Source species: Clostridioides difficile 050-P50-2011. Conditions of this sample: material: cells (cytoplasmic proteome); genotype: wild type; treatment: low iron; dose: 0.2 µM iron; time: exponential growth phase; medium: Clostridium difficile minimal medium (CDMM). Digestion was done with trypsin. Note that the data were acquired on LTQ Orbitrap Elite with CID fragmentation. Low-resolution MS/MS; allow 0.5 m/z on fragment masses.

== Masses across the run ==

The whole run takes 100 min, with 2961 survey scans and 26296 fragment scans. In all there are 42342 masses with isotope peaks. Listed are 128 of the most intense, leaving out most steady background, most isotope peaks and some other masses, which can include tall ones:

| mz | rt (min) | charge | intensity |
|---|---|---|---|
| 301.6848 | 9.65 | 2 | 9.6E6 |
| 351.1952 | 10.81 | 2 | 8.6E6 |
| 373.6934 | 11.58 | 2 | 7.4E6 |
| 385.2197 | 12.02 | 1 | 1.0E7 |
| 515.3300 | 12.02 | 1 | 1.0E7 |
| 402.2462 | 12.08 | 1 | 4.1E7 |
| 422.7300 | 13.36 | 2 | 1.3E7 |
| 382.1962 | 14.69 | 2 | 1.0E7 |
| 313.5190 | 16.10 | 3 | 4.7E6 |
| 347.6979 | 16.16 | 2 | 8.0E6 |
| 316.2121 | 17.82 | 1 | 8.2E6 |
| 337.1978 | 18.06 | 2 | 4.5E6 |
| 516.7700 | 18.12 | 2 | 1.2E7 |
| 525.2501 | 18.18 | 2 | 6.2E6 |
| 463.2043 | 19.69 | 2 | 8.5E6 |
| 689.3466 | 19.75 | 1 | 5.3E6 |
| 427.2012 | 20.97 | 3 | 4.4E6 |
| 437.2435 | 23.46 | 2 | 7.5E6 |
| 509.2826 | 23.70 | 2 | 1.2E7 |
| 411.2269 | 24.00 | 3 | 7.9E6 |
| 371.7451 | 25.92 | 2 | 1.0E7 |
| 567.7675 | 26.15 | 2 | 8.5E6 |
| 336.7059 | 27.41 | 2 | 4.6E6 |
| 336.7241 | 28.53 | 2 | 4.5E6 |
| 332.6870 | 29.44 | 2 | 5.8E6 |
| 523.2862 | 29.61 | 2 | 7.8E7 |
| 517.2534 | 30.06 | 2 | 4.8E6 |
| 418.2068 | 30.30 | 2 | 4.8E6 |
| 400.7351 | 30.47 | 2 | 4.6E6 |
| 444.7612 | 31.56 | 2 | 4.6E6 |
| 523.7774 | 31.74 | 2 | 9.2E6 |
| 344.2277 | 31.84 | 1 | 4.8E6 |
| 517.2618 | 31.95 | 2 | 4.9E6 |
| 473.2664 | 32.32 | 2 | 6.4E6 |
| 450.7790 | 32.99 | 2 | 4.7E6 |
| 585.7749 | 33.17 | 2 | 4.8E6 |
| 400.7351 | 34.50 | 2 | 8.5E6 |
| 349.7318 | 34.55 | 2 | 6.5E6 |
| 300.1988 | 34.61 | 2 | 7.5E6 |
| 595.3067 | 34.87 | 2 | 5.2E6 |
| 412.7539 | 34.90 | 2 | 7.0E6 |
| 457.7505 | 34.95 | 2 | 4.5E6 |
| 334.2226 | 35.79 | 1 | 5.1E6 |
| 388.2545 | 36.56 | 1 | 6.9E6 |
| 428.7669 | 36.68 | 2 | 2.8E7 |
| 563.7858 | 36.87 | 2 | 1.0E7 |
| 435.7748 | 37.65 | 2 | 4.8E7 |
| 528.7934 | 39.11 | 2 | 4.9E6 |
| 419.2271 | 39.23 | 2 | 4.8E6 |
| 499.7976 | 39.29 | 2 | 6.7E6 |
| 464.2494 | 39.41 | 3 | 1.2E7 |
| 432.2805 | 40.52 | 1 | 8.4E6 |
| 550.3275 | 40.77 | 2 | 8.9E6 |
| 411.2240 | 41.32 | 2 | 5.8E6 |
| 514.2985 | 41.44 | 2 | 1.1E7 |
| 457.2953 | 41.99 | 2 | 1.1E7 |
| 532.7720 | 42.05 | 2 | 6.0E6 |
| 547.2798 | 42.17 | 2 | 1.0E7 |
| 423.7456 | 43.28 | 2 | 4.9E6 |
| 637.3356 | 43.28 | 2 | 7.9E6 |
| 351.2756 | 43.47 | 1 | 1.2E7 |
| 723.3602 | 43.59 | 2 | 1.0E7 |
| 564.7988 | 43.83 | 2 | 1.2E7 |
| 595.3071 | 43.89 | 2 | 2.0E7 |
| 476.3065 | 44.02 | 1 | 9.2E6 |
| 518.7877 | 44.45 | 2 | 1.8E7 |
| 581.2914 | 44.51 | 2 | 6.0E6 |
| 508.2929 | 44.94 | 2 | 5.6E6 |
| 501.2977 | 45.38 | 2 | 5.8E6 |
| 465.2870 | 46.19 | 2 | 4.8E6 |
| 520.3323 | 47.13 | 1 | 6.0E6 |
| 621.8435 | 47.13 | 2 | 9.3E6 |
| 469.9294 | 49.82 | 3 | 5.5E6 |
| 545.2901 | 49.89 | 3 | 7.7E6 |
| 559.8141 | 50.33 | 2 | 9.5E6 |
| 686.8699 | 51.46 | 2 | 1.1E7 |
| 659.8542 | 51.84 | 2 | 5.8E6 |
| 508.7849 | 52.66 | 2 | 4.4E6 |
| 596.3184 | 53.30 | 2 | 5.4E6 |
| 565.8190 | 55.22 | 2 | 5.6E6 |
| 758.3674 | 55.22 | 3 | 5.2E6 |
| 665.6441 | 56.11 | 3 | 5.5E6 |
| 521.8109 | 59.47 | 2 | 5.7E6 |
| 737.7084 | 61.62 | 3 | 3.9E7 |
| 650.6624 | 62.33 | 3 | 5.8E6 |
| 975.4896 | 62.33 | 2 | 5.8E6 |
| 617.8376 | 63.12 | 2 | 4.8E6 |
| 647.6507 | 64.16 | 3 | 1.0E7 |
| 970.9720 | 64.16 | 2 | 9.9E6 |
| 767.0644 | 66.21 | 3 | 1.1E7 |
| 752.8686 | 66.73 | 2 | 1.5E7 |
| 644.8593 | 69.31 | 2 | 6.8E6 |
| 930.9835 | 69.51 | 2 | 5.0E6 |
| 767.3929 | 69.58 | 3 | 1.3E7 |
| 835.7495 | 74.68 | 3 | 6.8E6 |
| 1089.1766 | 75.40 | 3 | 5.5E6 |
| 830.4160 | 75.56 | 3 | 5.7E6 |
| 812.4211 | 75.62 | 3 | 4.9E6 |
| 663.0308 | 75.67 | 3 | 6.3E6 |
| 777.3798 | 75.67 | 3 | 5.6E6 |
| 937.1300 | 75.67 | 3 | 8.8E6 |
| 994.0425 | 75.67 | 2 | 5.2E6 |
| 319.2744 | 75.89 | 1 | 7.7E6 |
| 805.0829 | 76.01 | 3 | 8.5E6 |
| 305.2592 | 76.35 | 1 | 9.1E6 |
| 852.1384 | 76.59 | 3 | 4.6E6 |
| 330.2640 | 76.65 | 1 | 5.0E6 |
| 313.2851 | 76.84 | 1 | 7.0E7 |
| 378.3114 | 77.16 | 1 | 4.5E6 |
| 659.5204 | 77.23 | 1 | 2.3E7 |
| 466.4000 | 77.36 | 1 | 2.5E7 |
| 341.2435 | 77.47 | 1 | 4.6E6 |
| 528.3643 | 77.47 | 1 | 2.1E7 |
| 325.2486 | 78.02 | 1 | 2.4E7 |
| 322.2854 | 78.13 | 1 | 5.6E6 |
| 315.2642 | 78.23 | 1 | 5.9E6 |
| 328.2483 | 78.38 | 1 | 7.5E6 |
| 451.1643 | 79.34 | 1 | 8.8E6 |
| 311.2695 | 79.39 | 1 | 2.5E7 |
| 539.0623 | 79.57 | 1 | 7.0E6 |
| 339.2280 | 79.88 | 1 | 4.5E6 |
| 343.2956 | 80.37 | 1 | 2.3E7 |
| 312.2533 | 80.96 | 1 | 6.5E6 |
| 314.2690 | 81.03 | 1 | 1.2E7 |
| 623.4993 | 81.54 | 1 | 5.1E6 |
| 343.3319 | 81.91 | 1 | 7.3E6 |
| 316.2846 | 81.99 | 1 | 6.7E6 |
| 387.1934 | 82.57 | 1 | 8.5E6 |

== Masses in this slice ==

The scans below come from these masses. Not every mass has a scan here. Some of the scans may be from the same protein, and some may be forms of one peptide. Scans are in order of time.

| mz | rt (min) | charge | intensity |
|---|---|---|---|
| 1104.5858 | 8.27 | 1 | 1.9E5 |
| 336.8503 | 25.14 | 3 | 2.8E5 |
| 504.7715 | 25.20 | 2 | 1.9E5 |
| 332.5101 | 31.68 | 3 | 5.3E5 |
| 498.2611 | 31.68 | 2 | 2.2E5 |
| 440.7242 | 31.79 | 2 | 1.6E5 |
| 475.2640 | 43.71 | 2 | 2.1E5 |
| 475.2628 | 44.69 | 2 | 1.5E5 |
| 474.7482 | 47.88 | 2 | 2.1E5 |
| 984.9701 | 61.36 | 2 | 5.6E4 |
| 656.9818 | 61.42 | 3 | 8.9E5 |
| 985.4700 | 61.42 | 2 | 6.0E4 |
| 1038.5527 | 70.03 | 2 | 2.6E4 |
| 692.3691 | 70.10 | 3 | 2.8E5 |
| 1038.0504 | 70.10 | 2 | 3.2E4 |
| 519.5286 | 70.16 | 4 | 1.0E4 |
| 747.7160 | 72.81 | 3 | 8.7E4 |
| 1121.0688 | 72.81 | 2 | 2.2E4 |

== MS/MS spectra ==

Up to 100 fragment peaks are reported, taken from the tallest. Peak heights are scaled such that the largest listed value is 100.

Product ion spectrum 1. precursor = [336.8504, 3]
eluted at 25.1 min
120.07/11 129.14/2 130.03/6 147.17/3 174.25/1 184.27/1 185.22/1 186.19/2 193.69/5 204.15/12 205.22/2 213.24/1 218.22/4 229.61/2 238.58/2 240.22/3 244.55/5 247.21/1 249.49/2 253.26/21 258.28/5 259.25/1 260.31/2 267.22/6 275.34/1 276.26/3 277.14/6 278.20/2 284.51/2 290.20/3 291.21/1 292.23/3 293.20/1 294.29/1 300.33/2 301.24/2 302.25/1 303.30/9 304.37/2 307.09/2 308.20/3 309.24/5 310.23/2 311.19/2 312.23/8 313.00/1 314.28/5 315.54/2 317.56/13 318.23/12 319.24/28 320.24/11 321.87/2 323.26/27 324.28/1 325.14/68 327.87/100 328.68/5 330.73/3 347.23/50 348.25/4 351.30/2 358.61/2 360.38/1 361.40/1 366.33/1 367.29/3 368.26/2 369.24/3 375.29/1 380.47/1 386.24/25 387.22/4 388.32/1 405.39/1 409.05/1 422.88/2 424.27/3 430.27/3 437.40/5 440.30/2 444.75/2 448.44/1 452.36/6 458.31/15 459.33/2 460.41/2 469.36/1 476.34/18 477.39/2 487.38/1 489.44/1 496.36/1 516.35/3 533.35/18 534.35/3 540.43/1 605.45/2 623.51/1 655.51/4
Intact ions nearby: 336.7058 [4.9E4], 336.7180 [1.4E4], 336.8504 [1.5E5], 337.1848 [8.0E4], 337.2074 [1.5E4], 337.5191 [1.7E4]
Candidate: KEQFESLK (99%)
Interpreted peaks: 347.23 [y3] | 386.24 [b3] | 533.35 [b4] | 476.34 [y4] | 458.31 [y4-H2O] | 120.07 [imm(F)] | 303.30 [y5-H2O²⁺] | 312.23 [y5²⁺] | 267.22 [b4²⁺] | 387.22 [b3 isotope] | 534.35 [b4 isotope] | 369.24 [b3-NH3] | 147.17 [y1] | 240.22 [b2-H2O] | 477.39 [y4 isotope] | 459.33 [y4-H2O isotope]

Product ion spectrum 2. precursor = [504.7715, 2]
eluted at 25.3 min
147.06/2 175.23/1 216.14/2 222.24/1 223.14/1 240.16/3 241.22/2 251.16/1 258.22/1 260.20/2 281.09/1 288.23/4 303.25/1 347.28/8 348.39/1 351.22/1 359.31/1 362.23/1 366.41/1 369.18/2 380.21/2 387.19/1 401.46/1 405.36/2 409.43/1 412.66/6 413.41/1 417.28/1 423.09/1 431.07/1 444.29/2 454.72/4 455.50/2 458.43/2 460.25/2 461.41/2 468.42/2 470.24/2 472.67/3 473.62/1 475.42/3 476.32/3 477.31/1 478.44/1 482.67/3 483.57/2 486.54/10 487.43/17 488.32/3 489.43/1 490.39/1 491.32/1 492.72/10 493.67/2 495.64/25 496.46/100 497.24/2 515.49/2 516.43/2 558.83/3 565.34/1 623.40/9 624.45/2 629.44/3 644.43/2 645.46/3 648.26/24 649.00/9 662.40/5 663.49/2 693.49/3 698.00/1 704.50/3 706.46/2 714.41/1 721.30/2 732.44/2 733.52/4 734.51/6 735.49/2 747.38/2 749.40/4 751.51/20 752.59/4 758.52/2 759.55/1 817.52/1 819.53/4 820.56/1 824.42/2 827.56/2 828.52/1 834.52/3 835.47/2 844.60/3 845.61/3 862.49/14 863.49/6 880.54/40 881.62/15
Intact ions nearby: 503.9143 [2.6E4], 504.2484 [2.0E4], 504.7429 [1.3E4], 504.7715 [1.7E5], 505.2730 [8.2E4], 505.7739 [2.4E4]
Candidate: KEQFESLK (99%)
Interpreted peaks: 880.54 [y7] | 495.64 [p-H2O²⁺] | 751.51 [y6] | 881.62 [y7 isotope] | 862.49 [b7] | 623.40 [y5] | 347.28 [y3] | 734.51 [y6-NH3] | 662.40 [b5] | 752.59 [y6 isotope] | 733.52 [y6-H2O] | 749.40 [b6] | 240.16 [b2-H2O] | 476.32 [y4] | 834.52 [a7] | 844.60 [b7-H2O] | 663.49 [b5 isotope] | 260.20 [y2] | 735.49 [y6-NH3 isotope] | 624.45 [y5 isotope]

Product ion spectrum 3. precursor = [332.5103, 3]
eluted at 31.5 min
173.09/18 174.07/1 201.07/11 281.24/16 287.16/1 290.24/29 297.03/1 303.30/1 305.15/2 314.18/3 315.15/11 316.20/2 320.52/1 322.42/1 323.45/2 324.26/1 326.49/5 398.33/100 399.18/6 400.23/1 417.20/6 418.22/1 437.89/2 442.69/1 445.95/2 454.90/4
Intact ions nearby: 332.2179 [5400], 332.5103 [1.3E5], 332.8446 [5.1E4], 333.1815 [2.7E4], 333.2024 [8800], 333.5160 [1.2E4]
Candidate: SLTDEKFR (95%)
Interpreted peaks: 398.33 [y6²⁺] | 290.24 [y4²⁺] | 173.09 [a2] | 281.24 [y4-H2O²⁺] | 201.07 [b2] | 417.20 [b4] | 454.90 [y7²⁺] | 418.22 [b4 isotope]

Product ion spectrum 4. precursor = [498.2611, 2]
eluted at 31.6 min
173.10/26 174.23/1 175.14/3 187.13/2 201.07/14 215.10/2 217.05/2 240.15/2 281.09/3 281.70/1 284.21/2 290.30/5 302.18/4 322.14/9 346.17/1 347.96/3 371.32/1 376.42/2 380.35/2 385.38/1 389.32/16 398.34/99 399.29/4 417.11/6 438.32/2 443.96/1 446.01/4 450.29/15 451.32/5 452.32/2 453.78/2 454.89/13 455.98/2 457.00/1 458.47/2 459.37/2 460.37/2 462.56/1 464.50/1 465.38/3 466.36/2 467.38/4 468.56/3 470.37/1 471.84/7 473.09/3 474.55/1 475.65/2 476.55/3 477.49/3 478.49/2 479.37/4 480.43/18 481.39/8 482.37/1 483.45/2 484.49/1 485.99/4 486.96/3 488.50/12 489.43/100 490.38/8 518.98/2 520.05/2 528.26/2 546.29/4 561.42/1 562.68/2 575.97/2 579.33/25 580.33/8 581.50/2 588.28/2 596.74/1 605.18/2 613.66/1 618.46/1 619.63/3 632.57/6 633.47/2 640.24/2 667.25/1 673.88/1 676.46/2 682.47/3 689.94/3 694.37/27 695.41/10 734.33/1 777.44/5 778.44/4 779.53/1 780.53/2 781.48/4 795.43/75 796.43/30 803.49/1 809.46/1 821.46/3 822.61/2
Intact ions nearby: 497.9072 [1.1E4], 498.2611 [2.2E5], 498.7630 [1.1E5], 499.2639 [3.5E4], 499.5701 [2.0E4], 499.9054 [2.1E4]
Same neutral mass as scan 3, in a different charge state and at about the same time. Shared peaks include that scan's b2, b4, y6²⁺ and y7²⁺.
Candidate: SLTDEKFR (99%)
Interpreted peaks: 489.43 [p-H2O²⁺] | 398.34 [y6²⁺] | 795.43 [y6] | 796.43 [y6 isotope] | 694.37 [y5] | 173.10 [a2] | 579.33 [y4] | 450.29 [y3] | 201.07 [b2] | 454.89 [y7²⁺] | 695.41 [y5 isotope] | 322.14 [y2] | 580.33 [y4 isotope] | 417.11 [b4] | 451.32 [y3 isotope] | 777.44 [y6-H2O] | 302.18 [b3] | 546.29 [b5] | 821.46 [b7] | 175.14 [y1] | 284.21 [b3-H2O] | 822.61 [b7 isotope]

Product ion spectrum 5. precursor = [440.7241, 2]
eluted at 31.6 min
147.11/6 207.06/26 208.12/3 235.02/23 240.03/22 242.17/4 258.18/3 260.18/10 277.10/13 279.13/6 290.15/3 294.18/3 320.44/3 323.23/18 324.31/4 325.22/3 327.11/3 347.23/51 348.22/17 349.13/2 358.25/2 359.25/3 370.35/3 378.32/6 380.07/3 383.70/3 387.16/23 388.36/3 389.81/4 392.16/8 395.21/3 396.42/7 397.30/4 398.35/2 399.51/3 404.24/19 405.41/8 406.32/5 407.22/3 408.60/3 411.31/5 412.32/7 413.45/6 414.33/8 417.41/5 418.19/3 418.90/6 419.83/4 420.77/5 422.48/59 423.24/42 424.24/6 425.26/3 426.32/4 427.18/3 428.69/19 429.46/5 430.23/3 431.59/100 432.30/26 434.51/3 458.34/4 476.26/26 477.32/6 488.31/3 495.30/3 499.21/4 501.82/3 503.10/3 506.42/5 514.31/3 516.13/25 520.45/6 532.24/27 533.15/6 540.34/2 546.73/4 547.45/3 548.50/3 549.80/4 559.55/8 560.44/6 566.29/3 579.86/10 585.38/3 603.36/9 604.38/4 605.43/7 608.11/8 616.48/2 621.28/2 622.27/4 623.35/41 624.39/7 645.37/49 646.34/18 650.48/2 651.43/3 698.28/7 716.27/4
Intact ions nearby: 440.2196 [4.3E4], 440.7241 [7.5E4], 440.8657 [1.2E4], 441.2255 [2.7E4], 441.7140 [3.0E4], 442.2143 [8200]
Compared with scan 2, the neutral mass is about 128.09 Da lighter. The peaks in common include scan 2's y2, y3, y4 and y5. Shifted by that mass: scan 2's b6 to 621.28 (b5 here).
Candidate: EQFESLK (75%) / something else (25%)
Interpreted peaks: 431.59 [p-H2O²⁺] | 347.23 [y3] | 623.35 [y5] | 476.26 [y4] | 516.13 [b4-H2O] | 387.16 [b3-H2O] | 240.03 [b2-H2O] | 260.18 [y2] | 603.36 [b5-H2O] | 624.39 [y5 isotope] | 477.32 [y4 isotope] | 147.11 [y1] | 604.38 [b5-H2O isotope] | 258.18 [b2] | 621.28 [b5]

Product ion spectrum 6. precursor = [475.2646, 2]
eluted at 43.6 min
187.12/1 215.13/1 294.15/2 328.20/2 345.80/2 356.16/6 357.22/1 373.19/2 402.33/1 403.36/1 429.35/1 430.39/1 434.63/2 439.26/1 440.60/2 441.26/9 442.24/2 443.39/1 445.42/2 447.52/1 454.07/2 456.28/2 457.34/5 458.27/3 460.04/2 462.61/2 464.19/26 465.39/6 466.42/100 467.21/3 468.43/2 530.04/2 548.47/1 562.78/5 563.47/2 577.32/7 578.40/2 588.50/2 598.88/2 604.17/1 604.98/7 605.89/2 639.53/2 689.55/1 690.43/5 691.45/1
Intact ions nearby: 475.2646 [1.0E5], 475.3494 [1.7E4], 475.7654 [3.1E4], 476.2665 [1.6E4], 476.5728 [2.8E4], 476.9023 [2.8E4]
Candidate: QMIIGIM[Oxidation]K (95%)
Interpreted peaks: 466.42 [p-H2O²⁺] | 464.19 [y4] | 577.32 [y5] | 465.39 [y4 isotope] | 356.16 [b3-NH3] | 690.43 [y6] | 639.53 [b6-NH3] | 578.40 [y5 isotope] | 691.45 [y6 isotope] | 357.22 [b3-NH3 isotope]

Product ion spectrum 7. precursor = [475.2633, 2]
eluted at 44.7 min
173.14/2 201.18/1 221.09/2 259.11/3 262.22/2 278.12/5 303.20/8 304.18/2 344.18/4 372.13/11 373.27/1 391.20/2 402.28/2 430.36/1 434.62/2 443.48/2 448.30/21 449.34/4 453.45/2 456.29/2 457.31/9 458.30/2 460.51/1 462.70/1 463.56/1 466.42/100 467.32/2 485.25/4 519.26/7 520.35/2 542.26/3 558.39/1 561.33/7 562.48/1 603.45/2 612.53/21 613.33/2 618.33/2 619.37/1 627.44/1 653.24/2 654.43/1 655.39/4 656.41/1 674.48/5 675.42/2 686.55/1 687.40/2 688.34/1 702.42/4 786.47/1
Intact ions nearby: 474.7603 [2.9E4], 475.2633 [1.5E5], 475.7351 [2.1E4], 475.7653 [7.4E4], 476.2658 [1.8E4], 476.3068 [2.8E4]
Candidate: QM[Oxidation]IIGIMK (99%)
Interpreted peaks: 466.42 [p-H2O²⁺] | 448.30 [y4] | 372.13 [b3-NH3] | 561.33 [y5] | 674.48 [y6] | 278.12 [y2] | 449.34 [y4 isotope] | 485.25 [b4-NH3] | 655.39 [b6-NH3] | 542.26 [b5-NH3] | 259.11 [b2-NH3] | 675.42 [y6 isotope] | 656.41 [b6-NH3 isotope] | 562.48 [y5 isotope]

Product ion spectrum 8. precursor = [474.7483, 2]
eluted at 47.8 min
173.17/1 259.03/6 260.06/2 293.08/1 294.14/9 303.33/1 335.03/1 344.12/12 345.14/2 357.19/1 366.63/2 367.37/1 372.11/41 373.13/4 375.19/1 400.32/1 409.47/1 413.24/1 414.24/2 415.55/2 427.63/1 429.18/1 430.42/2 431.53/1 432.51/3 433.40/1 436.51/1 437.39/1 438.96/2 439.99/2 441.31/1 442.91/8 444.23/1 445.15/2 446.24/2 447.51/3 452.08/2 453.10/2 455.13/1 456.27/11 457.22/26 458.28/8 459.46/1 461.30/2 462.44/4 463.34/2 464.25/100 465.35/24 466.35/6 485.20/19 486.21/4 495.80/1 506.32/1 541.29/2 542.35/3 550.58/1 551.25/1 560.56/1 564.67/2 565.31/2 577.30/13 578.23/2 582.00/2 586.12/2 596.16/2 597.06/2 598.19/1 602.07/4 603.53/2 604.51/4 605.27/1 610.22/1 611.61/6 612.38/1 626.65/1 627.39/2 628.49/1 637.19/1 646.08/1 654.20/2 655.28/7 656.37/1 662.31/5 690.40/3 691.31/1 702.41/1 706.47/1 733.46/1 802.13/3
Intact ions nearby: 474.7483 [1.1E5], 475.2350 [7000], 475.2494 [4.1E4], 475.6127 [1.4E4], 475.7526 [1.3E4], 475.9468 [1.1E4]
Against scan 6, the neutral mass is about 1.03 Da lighter. Shared peaks include scan 6's y4, y5 and y6.
Candidate: [Gln->pyro-Glu]-QM[Oxidation]IIGIM[Oxidation]K (99%)
Interpreted peaks: 464.25 [y4] | 372.11 [b3] | 457.22 [a4] | 465.35 [y4 isotope] | 485.20 [b4] | 577.30 [y5] | 344.12 [a3] | 294.14 [y2] | 655.28 [b6] | 259.03 [b2] | 486.21 [b4 isotope] | 373.13 [b3 isotope] | 542.35 [b5] | 690.40 [y6] | 446.24 [y4-H2O] | 578.23 [y5 isotope] | 656.37 [b6 isotope] | 691.31 [y6 isotope]

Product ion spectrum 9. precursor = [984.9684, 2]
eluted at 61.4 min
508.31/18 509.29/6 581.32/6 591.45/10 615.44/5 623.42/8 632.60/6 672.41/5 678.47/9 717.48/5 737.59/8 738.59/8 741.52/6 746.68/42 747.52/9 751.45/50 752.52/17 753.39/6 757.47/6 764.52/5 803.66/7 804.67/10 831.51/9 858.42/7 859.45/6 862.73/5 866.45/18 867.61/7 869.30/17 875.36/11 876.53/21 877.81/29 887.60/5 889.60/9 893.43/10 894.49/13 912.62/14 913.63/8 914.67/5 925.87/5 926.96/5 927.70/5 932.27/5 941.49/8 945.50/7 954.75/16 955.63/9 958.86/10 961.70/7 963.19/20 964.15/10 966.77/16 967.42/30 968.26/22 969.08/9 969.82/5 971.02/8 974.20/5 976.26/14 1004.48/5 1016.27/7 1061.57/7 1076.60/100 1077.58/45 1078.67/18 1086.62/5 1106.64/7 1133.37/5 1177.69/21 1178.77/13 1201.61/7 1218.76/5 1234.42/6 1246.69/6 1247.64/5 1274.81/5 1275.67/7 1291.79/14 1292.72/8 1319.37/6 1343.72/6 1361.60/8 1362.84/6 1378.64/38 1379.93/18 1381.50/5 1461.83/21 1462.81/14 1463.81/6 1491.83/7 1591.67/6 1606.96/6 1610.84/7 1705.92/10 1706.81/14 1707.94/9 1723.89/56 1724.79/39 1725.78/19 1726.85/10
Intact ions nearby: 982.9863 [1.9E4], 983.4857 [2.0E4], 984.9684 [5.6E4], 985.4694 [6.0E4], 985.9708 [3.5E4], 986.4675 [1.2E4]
Candidate: TNFDLSNTPIDKDFDAR (99%)
Interpreted peaks: 1076.60 [y9] | 1723.89 [b15] | 751.45 [y6] | 1077.58 [y9 isotope] | 746.68 [y13²⁺] | 1724.79 [b15 isotope] | 1378.64 [y12] | 876.53 [b8-NH3] | 1177.69 [y10] | 1461.83 [b13] | 866.45 [y7] | 508.31 [y4] | 752.52 [y6 isotope] | 976.26 [p-H2O²⁺] | 1291.79 [y11] | 1706.81 [b15-NH3] | 1462.81 [b13 isotope] | 1178.77 [y10 isotope] | 875.36 [b8-H2O] | 893.43 [b8] | 591.45 [b5] | 1705.92 [b15-H2O] | 1707.94 [b15-NH3 isotope] | 678.47 [b6] | 737.59 [y13-H2O²⁺] | 623.42 [y5] | 1292.72 [y11 isotope] | 1201.61 [b11-NH3] | 1491.83 [y13] | 867.61 [y7 isotope] | 509.29 [y4 isotope] | 1606.96 [y14] | 764.52 [a7] | 1218.76 [b11] | 1086.62 [b10-NH3]

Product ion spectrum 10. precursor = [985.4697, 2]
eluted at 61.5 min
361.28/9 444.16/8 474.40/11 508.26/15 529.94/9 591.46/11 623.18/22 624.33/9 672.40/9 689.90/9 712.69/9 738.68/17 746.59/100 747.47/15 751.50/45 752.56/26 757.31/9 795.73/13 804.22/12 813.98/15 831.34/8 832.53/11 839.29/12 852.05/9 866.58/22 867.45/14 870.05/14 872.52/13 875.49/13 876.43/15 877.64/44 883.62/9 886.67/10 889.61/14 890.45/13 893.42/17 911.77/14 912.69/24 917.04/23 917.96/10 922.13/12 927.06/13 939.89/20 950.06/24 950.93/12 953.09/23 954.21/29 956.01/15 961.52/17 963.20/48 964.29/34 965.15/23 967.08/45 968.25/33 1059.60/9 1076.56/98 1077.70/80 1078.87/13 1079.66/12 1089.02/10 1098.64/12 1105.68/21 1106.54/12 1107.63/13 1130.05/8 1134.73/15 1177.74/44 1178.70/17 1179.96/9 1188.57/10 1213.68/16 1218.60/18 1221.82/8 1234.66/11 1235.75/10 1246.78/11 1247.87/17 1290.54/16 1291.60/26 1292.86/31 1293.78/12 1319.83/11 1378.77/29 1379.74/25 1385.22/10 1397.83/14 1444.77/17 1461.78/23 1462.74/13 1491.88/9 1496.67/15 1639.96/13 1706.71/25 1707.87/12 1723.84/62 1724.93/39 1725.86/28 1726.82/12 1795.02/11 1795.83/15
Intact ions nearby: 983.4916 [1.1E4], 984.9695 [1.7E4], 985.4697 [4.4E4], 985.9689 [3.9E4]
Candidate: TNFDLSNTPIDKDFDAR with an M+1 precursor (99%)
Interpreted peaks: 746.59 [y13²⁺] | 1076.56 [y9] | 1077.70 [y9 isotope] | 1723.84 [b15] | 751.50 [y6] | 877.64 [y15²⁺] | 1177.74 [y10] | 1724.93 [b15 isotope] | 1378.77 [y12] | 1291.60 [y11] | 752.56 [y6 isotope] | 1379.74 [y12 isotope] | 1461.78 [b13] | 866.58 [y7] | 1218.60 [b11] | 1444.77 [b13-NH3] | 961.52 [y8-H2O] | 1178.70 [y10 isotope] | 893.42 [b8] | 508.26 [y4] | 876.43 [b8-NH3] | 867.45 [y7 isotope] | 875.49 [b8-H2O] | 1462.74 [b13 isotope] | 591.46 [b5] | 1795.02 [b16] | 1059.60 [y9-NH3] | 689.90 [y12²⁺] | 361.28 [y3] | 1491.88 [y13]

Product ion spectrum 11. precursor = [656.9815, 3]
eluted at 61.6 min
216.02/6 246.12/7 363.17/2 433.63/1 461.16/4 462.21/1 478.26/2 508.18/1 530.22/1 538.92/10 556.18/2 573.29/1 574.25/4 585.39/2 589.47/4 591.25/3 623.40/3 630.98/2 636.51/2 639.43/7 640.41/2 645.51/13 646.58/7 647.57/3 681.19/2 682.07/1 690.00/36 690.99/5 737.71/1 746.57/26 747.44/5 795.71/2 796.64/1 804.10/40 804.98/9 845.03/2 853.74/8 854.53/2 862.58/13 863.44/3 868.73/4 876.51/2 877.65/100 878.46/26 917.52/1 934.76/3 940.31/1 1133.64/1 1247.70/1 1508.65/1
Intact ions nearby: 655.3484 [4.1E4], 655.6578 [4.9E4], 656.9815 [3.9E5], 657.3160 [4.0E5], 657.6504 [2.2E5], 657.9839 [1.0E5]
Candidate: TNFDLSNTPIDKDFDAR (99%)
Interpreted peaks: 877.65 [y15²⁺] | 804.10 [y14²⁺] | 690.00 [y12²⁺] | 746.57 [y13²⁺] | 862.58 [b15²⁺] | 538.92 [y9²⁺] | 853.74 [b15-H2O²⁺ or b15-NH3²⁺] | 246.12 [y2] | 216.02 [b2] | 461.16 [b4-NH3] | 589.47 [y10²⁺] | 574.25 [b5-NH3] | 591.25 [b5] | 934.76 [y16²⁺] | 478.26 [b4] | 363.17 [b3] | 462.21 [b4-NH3 isotope]

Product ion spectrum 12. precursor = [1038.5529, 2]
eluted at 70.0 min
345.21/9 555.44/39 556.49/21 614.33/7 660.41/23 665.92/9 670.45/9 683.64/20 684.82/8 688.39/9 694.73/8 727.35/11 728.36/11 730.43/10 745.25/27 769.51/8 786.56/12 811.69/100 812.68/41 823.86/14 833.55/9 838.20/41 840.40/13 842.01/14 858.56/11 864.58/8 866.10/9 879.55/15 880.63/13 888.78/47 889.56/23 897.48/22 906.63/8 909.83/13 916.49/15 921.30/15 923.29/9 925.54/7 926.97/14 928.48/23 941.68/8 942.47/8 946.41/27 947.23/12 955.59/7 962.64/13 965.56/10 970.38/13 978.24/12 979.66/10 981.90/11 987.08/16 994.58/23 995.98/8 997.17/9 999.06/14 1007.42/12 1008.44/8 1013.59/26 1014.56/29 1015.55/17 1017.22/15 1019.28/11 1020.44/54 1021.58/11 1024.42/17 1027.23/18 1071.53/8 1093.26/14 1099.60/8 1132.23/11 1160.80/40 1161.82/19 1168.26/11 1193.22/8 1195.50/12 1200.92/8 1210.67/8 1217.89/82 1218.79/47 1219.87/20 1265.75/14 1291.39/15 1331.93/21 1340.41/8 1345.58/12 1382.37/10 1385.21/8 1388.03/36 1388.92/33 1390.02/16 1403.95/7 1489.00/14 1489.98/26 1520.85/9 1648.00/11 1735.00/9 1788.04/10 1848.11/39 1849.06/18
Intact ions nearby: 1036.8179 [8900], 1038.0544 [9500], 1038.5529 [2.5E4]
Candidate: ALDTWTGLGFSDQKPGIIR with an M+1 precursor (99%)
Interpreted peaks: 811.69 [y7] | 1217.89 [y11] | 888.78 [y16²⁺] | 1218.79 [y11 isotope] | 812.68 [y7 isotope] | 838.20 [y15²⁺ or b16²⁺] | 1160.80 [y10] | 555.44 [y5] | 1388.03 [y13] | 1388.92 [y13 isotope] | 745.25 [y14²⁺ or b7] | 946.41 [y17²⁺] | 1013.59 [y9] | 660.41 [a6] | 897.48 [b9-H2O] | 683.64 [y6] | 1161.82 [y10 isotope] | 1489.00 [y14] | 858.56 [b8] | 727.35 [b7-H2O] | 1788.04 [b17] | 1520.85 [b14] | 670.45 [b6-H2O] | 688.39 [b6] | 694.73 [y13²⁺] | 684.82 [y6 isotope]

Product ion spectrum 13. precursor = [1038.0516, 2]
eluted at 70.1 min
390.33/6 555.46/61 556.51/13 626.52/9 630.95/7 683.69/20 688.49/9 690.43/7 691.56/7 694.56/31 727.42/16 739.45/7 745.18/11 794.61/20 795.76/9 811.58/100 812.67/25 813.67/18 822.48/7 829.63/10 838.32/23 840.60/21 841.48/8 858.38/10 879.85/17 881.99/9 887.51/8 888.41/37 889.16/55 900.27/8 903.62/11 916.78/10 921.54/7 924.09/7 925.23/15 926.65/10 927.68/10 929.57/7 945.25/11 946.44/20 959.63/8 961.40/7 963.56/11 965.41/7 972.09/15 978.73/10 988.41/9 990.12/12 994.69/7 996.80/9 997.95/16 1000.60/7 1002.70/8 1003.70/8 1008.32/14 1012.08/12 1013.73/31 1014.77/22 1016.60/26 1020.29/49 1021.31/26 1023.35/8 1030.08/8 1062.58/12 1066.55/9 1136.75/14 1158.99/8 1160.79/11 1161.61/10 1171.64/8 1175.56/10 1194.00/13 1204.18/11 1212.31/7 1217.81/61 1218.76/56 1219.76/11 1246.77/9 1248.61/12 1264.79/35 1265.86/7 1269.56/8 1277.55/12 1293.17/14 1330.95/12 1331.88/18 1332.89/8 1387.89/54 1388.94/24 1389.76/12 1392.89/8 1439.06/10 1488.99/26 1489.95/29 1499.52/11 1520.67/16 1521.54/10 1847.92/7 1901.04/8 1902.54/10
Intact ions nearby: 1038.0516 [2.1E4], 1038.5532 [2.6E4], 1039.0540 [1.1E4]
Candidate: ALDTWTGLGFSDQKPGIIR (99%)
Interpreted peaks: 811.58 [y7] | 1217.81 [y11] | 555.46 [y5] | 1218.76 [y11 isotope] | 1387.89 [y13] | 888.41 [y16²⁺] | 1264.79 [b12] | 694.56 [y13²⁺] | 1013.73 [y9] | 1489.95 [y14 isotope] | 1488.99 [y14] | 812.67 [y7 isotope] | 1388.94 [y13 isotope] | 838.32 [y15²⁺ or b16²⁺] | 1014.77 [y9 isotope] | 840.60 [b8-H2O] | 794.61 [y7-NH3] | 683.69 [y6] | 727.42 [b7-H2O] | 556.51 [y5 isotope] | 1330.95 [y12] | 1062.58 [b10] | 745.18 [y14²⁺] | 1160.79 [y10] | 926.65 [y8] | 1246.77 [b12-H2O] | 688.49 [b6] | 795.76 [y7-NH3 isotope] | 1901.04 [b18] | 1002.70 [y18²⁺] | 1392.89 [b13] | 841.48 [b8-H2O isotope] | 1265.86 [b12 isotope]

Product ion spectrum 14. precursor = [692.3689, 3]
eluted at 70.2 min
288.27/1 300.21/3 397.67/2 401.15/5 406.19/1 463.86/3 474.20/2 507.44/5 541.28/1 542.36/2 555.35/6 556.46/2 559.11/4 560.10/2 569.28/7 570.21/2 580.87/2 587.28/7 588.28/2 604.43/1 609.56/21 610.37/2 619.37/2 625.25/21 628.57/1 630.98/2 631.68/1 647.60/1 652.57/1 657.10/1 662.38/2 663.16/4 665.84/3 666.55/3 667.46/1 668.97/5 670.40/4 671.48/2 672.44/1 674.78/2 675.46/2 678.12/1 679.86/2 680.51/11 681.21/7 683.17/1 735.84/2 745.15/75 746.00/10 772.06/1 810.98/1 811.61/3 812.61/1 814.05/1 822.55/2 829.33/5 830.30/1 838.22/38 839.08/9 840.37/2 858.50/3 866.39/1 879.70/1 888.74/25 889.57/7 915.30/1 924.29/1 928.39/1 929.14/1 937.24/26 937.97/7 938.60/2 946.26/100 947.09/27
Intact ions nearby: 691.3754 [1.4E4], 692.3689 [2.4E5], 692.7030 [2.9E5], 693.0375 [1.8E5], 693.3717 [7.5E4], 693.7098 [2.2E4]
The same neutral mass as scan 13, in a different charge state and at about the same time. Shared peaks include scan 13's y5, y7, y14²⁺ and y16²⁺.
Candidate: ALDTWTGLGFSDQKPGIIR (99%)
Interpreted peaks: 946.26 [y17²⁺] | 745.15 [y14²⁺] | 838.22 [y15²⁺ or b16²⁺] | 937.24 [y17-H2O²⁺ or y17-NH3²⁺] | 888.74 [y16²⁺] | 625.25 [y17-H2O³⁺ or y17-NH3³⁺] | 609.56 [y11²⁺] | 587.28 [b5] | 569.28 [b5-H2O] | 555.35 [y5] | 507.44 [y9²⁺] | 811.61 [y7] | 858.50 [b8] | 300.21 [b3] | 665.84 [y12²⁺] | 580.87 [y10²⁺] | 570.21 [b5-H2O isotope] | 556.46 [y5 isotope] | 588.28 [b5 isotope] | 812.61 [y7 isotope]

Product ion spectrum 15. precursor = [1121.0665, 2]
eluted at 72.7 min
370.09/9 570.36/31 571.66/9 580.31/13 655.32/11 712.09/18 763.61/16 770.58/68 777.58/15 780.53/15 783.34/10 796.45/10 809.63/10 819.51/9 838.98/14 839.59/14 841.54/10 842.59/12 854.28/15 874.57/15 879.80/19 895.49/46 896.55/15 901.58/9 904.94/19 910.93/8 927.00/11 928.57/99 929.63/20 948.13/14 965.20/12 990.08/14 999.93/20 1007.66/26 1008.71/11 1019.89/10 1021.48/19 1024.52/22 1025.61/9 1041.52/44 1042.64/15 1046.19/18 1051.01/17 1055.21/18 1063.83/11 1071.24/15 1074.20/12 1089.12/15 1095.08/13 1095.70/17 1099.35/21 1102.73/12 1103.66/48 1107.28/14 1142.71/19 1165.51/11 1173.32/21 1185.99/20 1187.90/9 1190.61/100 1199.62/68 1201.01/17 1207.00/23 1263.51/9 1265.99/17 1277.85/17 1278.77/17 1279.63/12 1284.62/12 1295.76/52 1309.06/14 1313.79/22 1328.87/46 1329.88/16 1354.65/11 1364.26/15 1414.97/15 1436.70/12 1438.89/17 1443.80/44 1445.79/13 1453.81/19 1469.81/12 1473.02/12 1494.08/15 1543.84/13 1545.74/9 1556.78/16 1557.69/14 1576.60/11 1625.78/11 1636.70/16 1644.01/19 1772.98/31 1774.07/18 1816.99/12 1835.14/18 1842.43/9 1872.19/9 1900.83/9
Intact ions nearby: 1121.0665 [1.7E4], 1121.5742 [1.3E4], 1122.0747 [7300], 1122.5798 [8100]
Candidate: QQIVESLDEGTISASIYM[Oxidation]LK (99%)
Interpreted peaks: 928.57 [y8] | 770.58 [y6] | 1199.62 [y11] | 1295.76 [b12-H2O] | 895.49 [b8-H2O] | 1328.87 [y12] | 1443.80 [y13] | 1041.52 [y9] | 570.36 [y4] | 1772.98 [y16] | 1313.79 [b12] | 1024.52 [b9-H2O or y9-NH3] | 929.63 [y8 isotope] | 1453.81 [b14-H2O] | 1644.01 [y15] | 1142.71 [y10] | 1774.07 [y16 isotope] | 1835.14 [b17] | 1556.78 [y14] | 1329.88 [y12 isotope] | 780.53 [b7-H2O] | 1557.69 [y14 isotope] | 580.31 [b5-H2O] | 1816.99 [b17-H2O] | 841.54 [y7] | 1872.19 [y17] | 370.09 [b3]

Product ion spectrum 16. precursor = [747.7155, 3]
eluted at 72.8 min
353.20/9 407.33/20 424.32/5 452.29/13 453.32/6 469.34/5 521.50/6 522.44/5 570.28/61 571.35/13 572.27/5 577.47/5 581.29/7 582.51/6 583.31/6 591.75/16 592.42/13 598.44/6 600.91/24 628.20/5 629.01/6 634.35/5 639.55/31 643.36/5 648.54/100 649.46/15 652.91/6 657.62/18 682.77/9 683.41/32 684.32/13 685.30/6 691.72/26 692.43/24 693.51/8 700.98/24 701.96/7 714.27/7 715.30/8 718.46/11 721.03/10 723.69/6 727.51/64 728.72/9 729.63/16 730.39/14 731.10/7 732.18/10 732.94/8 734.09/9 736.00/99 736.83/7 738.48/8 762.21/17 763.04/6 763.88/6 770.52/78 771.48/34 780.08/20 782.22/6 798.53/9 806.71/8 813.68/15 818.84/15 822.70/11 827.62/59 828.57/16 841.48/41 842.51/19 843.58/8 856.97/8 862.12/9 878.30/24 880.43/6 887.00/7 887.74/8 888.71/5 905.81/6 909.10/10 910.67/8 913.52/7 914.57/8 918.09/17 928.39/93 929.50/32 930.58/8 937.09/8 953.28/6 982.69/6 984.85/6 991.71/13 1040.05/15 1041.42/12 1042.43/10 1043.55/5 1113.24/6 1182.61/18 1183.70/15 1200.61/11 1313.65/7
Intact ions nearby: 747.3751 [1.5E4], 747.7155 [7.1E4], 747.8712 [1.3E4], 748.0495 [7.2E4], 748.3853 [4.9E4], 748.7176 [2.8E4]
Same neutral mass as scan 15, in a different charge state and at about the same time. The peaks in common include that scan's b12, y4, y6, y7, y8 and y9.
Candidate: QQIVESLDEGTISASIYM[Oxidation]LK (99%)
Interpreted peaks: 648.54 [b12-H2O²⁺] | 928.39 [y8] | 770.52 [y6] | 727.51 [b14-H2O²⁺] | 570.28 [y4] | 827.62 [b16-H2O²⁺] | 841.48 [y7] | 771.48 [y6 isotope] | 683.41 [y5] | 929.50 [y8 isotope] | 700.98 [b13²⁺] | 780.08 [b15²⁺] | 407.33 [y3] | 842.51 [y7 isotope] | 1182.61 [b11-H2O or y11-NH3] | 657.62 [b12²⁺] | 918.09 [b17²⁺] | 684.32 [y5 isotope] | 991.71 [b18²⁺] | 571.35 [y4 isotope] | 452.29 [b4-NH3] | 1041.42 [y9] | 822.70 [y15²⁺] | 1200.61 [b11] | 909.10 [b17-H2O²⁺] | 798.53 [b7] | 353.20 [b3-NH3] | 1313.65 [b12] | 887.00 [y16²⁺] | 913.52 [b8] | 581.29 [b5-NH3] | 598.44 [b5] | 469.34 [b4]

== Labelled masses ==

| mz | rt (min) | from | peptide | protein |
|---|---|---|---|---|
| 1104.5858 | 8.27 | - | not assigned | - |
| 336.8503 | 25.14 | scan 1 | KEQFESLK | DUF4132 domain-containing protein (Q18D80) |
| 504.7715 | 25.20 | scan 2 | KEQFESLK | DUF4132 domain-containing protein (Q18D80) |
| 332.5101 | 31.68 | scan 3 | SLTDEKFR | DUF4132 domain-containing protein (Q18D80) |
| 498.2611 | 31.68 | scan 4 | SLTDEKFR | DUF4132 domain-containing protein (Q18D80) |
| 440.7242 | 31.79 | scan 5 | EQFESLK (uncertain) | DUF4132 domain-containing protein (Q18D80), if the peptide is right |
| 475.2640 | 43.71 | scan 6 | QMIIGIM[Oxidation]K | DUF4132 domain-containing protein (Q18D80) |
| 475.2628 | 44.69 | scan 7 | QM[Oxidation]IIGIMK | DUF4132 domain-containing protein (Q18D80) |
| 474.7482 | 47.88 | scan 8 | [Gln->pyro-Glu]-QM[Oxidation]IIGIM[Oxidation]K | DUF4132 domain-containing protein (Q18D80) |
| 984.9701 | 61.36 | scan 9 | TNFDLSNTPIDKDFDAR | DUF4132 domain-containing protein (Q18D80) |
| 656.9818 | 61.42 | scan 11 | TNFDLSNTPIDKDFDAR | DUF4132 domain-containing protein (Q18D80) |
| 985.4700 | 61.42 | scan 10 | TNFDLSNTPIDKDFDAR with an M+1 precursor | DUF4132 domain-containing protein (Q18D80) |
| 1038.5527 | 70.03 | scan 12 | ALDTWTGLGFSDQKPGIIR with an M+1 precursor | DUF4132 domain-containing protein (Q18D80) |
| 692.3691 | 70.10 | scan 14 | ALDTWTGLGFSDQKPGIIR | DUF4132 domain-containing protein (Q18D80) |
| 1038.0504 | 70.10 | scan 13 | ALDTWTGLGFSDQKPGIIR | DUF4132 domain-containing protein (Q18D80) |
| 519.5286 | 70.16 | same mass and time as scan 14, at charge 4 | ALDTWTGLGFSDQKPGIIR | DUF4132 domain-containing protein (Q18D80) |
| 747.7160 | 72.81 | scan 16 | QQIVESLDEGTISASIYM[Oxidation]LK | DUF4132 domain-containing protein (Q18D80) |
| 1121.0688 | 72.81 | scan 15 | QQIVESLDEGTISASIYM[Oxidation]LK | DUF4132 domain-containing protein (Q18D80) |

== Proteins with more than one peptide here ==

- Scans 1, 2, 3, 4, 6, 7, 8, 9, 10, 11, 12, 13, 14, 15 and 16: 6 peptides of DUF4132 domain-containing protein (CD630_03400, Q18D80). These scans cover residues 198-205, 230-249, 265-283, 292-299 and 398-422 of its 1685 residues. Scan 5 may belong here too.